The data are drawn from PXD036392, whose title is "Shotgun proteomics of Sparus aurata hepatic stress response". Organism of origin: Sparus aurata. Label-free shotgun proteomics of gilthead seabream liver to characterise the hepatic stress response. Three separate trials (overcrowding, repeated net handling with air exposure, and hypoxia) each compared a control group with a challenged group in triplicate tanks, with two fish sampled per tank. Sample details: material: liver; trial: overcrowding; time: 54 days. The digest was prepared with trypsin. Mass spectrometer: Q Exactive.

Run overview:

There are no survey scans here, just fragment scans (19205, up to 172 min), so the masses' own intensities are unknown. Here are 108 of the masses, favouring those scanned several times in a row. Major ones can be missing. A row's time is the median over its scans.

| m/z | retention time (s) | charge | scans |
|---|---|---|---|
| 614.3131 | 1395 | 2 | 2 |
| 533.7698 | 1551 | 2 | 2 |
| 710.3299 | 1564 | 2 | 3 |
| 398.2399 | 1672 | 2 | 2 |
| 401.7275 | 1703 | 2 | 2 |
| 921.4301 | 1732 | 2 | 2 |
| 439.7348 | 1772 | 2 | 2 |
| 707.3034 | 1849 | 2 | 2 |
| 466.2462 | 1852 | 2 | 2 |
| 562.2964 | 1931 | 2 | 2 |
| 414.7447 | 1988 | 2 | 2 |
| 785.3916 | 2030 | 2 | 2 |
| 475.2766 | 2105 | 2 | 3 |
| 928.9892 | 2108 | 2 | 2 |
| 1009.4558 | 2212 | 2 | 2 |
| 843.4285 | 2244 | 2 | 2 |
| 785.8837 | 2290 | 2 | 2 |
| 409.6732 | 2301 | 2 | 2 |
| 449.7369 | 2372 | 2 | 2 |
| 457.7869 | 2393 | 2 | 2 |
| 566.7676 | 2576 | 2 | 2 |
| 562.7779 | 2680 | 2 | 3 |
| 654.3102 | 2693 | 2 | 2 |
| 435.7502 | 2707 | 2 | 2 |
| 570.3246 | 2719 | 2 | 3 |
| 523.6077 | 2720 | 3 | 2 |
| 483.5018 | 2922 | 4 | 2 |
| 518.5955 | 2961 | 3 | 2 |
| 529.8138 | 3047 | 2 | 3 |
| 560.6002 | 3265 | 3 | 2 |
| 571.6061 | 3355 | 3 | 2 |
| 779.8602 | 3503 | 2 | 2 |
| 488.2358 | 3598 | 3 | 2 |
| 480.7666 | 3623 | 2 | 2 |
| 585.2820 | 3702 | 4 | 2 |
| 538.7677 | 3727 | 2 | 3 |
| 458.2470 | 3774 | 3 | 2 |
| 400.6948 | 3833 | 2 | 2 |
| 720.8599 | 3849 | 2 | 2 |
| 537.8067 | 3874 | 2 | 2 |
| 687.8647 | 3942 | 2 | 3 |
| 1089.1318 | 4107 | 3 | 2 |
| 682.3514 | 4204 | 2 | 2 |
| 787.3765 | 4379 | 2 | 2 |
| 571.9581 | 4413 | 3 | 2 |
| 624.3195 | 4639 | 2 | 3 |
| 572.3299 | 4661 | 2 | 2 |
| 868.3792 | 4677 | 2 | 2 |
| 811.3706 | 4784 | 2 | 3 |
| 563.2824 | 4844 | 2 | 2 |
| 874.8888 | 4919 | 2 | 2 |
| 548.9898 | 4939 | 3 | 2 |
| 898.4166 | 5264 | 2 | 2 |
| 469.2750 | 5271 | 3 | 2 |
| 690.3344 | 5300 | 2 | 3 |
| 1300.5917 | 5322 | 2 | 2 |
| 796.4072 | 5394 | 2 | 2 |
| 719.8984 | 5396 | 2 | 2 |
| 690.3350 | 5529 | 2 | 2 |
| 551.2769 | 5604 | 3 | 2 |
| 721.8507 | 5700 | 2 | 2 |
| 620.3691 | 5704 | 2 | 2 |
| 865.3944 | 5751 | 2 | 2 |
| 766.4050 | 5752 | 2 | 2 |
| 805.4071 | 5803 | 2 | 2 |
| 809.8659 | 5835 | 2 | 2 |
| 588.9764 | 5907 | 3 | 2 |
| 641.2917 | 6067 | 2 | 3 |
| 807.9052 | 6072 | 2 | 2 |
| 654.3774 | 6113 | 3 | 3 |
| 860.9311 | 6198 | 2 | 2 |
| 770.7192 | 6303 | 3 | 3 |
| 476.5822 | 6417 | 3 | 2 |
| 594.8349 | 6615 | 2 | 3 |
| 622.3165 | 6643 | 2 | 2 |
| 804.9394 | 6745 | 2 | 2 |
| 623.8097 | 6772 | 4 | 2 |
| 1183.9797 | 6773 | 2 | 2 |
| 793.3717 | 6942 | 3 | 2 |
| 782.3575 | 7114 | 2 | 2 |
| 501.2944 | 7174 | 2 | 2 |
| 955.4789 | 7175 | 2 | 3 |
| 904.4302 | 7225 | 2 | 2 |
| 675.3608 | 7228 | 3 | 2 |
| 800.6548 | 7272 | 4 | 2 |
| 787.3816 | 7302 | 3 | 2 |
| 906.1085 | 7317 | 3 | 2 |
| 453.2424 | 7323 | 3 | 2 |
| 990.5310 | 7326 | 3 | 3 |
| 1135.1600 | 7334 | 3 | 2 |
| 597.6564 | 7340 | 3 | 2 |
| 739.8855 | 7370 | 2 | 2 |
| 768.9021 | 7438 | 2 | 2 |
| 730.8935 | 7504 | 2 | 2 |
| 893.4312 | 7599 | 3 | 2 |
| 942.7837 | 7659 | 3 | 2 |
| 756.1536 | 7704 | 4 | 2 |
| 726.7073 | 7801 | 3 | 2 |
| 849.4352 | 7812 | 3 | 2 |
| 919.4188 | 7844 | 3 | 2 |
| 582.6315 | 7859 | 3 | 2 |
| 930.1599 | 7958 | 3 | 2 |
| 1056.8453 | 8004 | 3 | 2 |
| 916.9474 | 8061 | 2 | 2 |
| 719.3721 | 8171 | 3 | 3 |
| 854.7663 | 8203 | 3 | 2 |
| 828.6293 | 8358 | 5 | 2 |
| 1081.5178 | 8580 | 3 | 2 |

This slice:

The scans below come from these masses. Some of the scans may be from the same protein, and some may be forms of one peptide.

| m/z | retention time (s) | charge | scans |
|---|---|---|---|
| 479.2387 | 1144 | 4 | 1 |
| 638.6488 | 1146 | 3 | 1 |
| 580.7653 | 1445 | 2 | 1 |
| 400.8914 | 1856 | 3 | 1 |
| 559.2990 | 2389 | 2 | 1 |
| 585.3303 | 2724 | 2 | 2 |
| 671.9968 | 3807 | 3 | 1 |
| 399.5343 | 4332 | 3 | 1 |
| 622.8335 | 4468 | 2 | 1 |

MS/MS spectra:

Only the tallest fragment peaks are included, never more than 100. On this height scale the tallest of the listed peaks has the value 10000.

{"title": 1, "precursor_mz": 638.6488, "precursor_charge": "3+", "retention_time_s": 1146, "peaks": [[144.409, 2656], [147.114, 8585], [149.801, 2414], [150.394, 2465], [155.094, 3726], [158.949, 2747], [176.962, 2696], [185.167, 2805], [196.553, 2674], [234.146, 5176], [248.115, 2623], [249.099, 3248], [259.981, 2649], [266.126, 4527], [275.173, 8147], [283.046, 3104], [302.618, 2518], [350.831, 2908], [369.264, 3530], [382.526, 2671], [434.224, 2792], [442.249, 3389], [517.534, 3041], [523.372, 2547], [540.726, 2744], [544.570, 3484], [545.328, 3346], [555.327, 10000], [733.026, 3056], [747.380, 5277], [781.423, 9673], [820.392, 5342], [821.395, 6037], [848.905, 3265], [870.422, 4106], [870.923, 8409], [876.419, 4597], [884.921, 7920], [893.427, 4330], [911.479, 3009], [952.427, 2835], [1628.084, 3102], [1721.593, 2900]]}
Possible identities:
* VIRGEPEEQEGSRGDGAK: 0.90
Source protein: La ribonucleoprotein 1, translational regulator (LARP1, A0A671Y6Q2)
Matched peaks:
y1+	147.114
y3+	275.173
y8+	747.380
y9+	876.419
b3+	369.264
b5+	555.327
b7+	781.423
b15++	820.392
b16++	848.905
a2+	185.167

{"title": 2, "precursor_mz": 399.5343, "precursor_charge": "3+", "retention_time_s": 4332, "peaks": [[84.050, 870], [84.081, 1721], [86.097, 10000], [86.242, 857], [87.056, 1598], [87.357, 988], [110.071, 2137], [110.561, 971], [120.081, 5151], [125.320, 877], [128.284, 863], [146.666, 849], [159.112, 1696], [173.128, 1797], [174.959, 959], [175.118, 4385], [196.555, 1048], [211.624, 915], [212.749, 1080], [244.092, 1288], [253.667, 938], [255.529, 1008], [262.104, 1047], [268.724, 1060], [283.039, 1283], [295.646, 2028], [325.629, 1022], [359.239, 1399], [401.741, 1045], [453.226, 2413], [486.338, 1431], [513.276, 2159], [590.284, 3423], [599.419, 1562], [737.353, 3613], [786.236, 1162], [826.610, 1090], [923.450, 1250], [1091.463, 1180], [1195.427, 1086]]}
Possible identities:
* VSSSVFHMFR: 0.99
Source protein: Transmembrane p24 trafficking protein 6 (TMED6, A0A671U725)
Matched peaks:
y1+	175.118
y3+	453.226
y4+	590.284
y4++	295.646
y5+	737.353
y7+	923.450
a2+	159.112
int(SSS-H2O)	244.092
int(SSS)	262.104
imm H	110.071
imm F	120.081

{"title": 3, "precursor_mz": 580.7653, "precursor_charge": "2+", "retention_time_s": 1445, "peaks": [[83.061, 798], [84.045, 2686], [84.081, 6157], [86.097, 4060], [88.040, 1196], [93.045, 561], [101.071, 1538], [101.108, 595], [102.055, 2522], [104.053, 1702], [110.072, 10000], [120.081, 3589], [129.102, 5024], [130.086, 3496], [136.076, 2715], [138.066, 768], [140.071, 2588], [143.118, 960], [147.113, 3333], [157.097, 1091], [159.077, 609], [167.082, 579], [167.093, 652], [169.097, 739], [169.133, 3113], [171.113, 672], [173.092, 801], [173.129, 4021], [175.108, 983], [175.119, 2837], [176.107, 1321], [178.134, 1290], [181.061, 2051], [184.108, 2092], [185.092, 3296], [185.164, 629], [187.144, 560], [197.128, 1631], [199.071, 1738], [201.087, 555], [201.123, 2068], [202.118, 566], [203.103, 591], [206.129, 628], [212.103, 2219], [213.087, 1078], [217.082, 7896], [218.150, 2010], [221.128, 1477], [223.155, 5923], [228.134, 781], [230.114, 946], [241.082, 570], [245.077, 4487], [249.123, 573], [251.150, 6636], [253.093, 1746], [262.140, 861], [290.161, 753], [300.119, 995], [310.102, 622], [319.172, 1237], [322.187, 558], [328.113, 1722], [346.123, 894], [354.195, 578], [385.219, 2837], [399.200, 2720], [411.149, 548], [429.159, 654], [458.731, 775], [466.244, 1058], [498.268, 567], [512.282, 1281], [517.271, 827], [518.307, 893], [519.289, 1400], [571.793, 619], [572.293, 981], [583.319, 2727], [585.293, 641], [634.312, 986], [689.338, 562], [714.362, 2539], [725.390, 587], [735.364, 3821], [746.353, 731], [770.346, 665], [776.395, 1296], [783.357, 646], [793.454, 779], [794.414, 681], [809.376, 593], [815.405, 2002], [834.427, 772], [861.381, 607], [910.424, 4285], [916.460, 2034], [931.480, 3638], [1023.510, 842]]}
Possible identities:
* DETTMALHDK: 0.99
Source protein: adenosine kinase (ADK, A0A671YU26)
Matched peaks:
y1+	147.113
y2+	262.140
y3+	399.200
y4+	512.282
y5+	583.319
y6+	714.362
y7+	815.405
y8+	916.460
y8++	458.731
b2+	245.077
b3+	346.123
y1-H2O+	129.102
y1-NH3+	130.086
b3-H2O+	328.113
b4-H2O+	429.159
a1+	88.040
a2+	217.082
int(ALH)	322.187
imm E-H2O	84.045
imm K-NH3	84.081
imm L/I	86.097
imm K	101.108
imm E	102.055
imm M	104.053
imm H	110.072
Probably mixed in: HLTYENVER (2+, m/z 580.79): y1+ 175.119, b2+ 251.150, y4+ 517.271, y6+ 809.376, y7+ 910.424, y8+ 1023.510

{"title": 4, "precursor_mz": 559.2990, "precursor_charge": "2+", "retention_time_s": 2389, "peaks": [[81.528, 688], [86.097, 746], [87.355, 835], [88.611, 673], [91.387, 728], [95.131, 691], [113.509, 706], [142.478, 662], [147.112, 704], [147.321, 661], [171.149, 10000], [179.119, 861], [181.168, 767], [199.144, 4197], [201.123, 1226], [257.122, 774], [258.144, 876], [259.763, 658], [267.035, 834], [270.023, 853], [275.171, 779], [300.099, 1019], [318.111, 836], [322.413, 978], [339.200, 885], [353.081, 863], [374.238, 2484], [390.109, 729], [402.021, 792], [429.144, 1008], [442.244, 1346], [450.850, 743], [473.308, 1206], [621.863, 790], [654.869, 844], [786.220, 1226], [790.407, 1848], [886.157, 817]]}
Possible identities:
* VVEGMEVVQK: 0.99
Source protein: Peptidyl-prolyl cis-trans isomerase (LOC115581389, A0A671TNN9)
Matched peaks:
y1+	147.112
y2+	275.171
y3+	374.238
y4+	473.308
y7+	790.407
b2+	199.144
y2-NH3+	258.144
a2+	171.149
int(EGM-H2O)	300.099
int(EGM)	318.111

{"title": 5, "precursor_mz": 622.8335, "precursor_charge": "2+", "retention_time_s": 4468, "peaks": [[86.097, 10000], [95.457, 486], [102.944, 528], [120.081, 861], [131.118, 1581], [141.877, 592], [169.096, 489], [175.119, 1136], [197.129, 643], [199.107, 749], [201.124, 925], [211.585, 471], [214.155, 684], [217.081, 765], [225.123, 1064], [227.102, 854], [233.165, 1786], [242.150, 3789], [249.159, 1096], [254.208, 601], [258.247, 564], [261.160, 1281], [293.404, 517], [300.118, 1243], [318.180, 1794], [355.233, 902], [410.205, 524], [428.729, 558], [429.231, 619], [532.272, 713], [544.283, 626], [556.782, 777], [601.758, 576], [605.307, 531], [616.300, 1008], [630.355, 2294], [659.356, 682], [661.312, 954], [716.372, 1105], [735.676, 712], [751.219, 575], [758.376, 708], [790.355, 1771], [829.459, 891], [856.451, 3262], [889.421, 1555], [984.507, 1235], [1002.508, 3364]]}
Possible identities:
* IQLVEEELDR via the M+1 peak: 0.85
* something else: 0.15
Matched peaks:
y1+	175.119
y4+	532.272
y5+	661.312
y6+	790.355
y7+	889.421
y8+	1002.508
b2+	242.150
b3+	355.233
y9-H2O++	556.782
b2-NH3+	225.123
a2+	214.155
imm L/I	86.097

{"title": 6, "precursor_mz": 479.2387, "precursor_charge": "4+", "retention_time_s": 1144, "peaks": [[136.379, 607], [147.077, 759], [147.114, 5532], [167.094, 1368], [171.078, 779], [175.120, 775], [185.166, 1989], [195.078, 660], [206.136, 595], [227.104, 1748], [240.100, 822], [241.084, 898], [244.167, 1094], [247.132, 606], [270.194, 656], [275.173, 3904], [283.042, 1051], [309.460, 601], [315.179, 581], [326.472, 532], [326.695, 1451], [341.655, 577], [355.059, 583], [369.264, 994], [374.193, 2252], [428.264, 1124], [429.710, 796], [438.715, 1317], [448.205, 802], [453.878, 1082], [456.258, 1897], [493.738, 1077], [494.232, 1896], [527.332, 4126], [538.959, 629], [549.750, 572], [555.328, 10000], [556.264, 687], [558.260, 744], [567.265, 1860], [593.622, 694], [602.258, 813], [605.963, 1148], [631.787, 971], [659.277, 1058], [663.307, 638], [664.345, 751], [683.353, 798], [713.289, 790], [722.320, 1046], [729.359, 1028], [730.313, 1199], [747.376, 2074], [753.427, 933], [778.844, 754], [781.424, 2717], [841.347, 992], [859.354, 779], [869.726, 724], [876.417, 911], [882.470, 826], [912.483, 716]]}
The same neutral mass as scan 1, at another charge and at about the same time. The peaks in common include scan 1's b3+, b5+, b7+, y1+, y3+, y8+ and y9+.
Possible identities:
* VIRGEPEEQEGSRGDGAK: 0.90
Source protein: La ribonucleoprotein 1, translational regulator (LARP1, A0A671Y6Q2)
Matched peaks:
y1+	147.114
y3+	275.173
y8+	747.376
y8++	374.193
y9+	876.417
y9++	438.715
y11++	567.265
y12++	631.787
y13+++	453.878
b3+	369.264
b5+	555.328
b6++	326.695
b7+	781.424
y9-H2O++	429.710
y10-H2O++	493.738
y10-NH3++	494.232
y11-H2O++	558.260
a2+	185.166
a5+	527.332
a7+	753.427
int(EP)	227.104
int(IR)	270.194
int(IRGE)	456.258

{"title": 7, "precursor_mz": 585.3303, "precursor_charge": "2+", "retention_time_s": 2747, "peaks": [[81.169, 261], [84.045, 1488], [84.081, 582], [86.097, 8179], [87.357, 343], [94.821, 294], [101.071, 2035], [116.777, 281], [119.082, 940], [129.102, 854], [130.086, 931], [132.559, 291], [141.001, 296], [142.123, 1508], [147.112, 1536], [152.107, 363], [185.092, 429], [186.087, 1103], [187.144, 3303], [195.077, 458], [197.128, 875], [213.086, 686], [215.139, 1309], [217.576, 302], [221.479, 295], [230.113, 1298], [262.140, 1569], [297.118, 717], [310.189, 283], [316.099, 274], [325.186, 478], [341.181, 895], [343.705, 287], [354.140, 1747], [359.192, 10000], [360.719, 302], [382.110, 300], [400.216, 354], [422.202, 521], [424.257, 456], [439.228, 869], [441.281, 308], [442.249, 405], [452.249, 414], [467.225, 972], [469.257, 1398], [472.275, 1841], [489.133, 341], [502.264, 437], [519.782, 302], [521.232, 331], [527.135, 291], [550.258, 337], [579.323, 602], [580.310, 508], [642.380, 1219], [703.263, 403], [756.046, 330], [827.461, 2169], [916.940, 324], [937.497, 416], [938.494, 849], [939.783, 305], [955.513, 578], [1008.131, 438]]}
Possible identities:
* ITQGQGLLPDK: 0.99
Source protein: Alcohol dehydrogenase class-3 (P79896)
Matched peaks:
y1+	147.112
y2+	262.140
y3+	359.192
y4+	472.275
y6+	642.380
y8+	827.461
y9+	955.513
b2+	215.139
b4+	400.216
y1-H2O+	129.102
y1-NH3+	130.086
y3-H2O+	341.181
y9-NH3+	938.494
y9-H2O++	469.257
y10-H2O++	519.782
b2-H2O+	197.128
b3-H2O+	325.186
a2+	187.144
int(PD-CO)	185.092
int(QG)	186.087
int(PD)	213.086
int(TQ)	230.113
imm Q-NH3	84.045
imm K-NH3	84.081
imm L/I	86.097
imm Q	101.071

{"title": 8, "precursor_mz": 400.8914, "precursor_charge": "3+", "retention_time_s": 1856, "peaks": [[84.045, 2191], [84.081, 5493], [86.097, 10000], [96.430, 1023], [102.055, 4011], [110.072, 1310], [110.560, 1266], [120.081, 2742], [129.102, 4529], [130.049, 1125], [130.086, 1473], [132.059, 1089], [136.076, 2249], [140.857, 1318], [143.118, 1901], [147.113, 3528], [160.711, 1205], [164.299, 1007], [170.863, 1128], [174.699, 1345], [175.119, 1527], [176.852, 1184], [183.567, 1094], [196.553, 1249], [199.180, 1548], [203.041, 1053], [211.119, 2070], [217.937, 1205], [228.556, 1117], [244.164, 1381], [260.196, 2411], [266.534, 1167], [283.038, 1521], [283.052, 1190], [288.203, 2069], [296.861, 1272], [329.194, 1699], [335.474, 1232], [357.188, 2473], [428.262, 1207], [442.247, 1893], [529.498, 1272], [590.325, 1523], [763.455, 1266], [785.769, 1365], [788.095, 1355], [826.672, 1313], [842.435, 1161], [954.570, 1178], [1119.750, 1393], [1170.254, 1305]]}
Possible identities: unassigned

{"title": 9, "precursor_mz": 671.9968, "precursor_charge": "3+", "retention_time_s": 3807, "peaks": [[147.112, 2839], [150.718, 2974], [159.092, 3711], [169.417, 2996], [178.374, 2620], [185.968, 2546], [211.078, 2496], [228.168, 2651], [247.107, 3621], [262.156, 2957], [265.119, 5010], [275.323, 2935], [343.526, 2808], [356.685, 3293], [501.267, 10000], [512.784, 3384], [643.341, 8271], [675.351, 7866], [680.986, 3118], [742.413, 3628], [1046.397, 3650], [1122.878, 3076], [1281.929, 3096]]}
Possible identities:
* VKEEAEWVGDEVAAPAADK: 0.90
Source protein: ATP-binding cassette sub-family F member 1 (ABCF1, A0A671U290)
Matched peaks:
y1+	147.112
y5+	501.267
y7+	643.341
y8+	742.413
b2+	228.168
imm W	159.092

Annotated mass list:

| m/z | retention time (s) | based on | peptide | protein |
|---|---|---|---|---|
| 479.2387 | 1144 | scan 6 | VIRGEPEEQEGSRGDGAK | LARP1 |
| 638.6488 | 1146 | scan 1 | VIRGEPEEQEGSRGDGAK | LARP1 |
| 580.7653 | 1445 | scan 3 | DETTMALHDK | ADK |
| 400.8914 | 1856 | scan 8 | unknown | - |
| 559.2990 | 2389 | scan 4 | VVEGMEVVQK | Peptidyl-prolyl cis-trans isomerase (A0A671TNN9) |
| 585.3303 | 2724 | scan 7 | ITQGQGLLPDK | Alcohol dehydrogenase class-3 (P79896) |
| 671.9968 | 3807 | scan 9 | VKEEAEWVGDEVAAPAADK | ABCF1 |
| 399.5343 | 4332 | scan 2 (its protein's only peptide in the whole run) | VSSSVFHMFR | TMED6 (rests on one peptide) |
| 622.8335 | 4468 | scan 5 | IQLVEEELDR via the M+1 peak | - |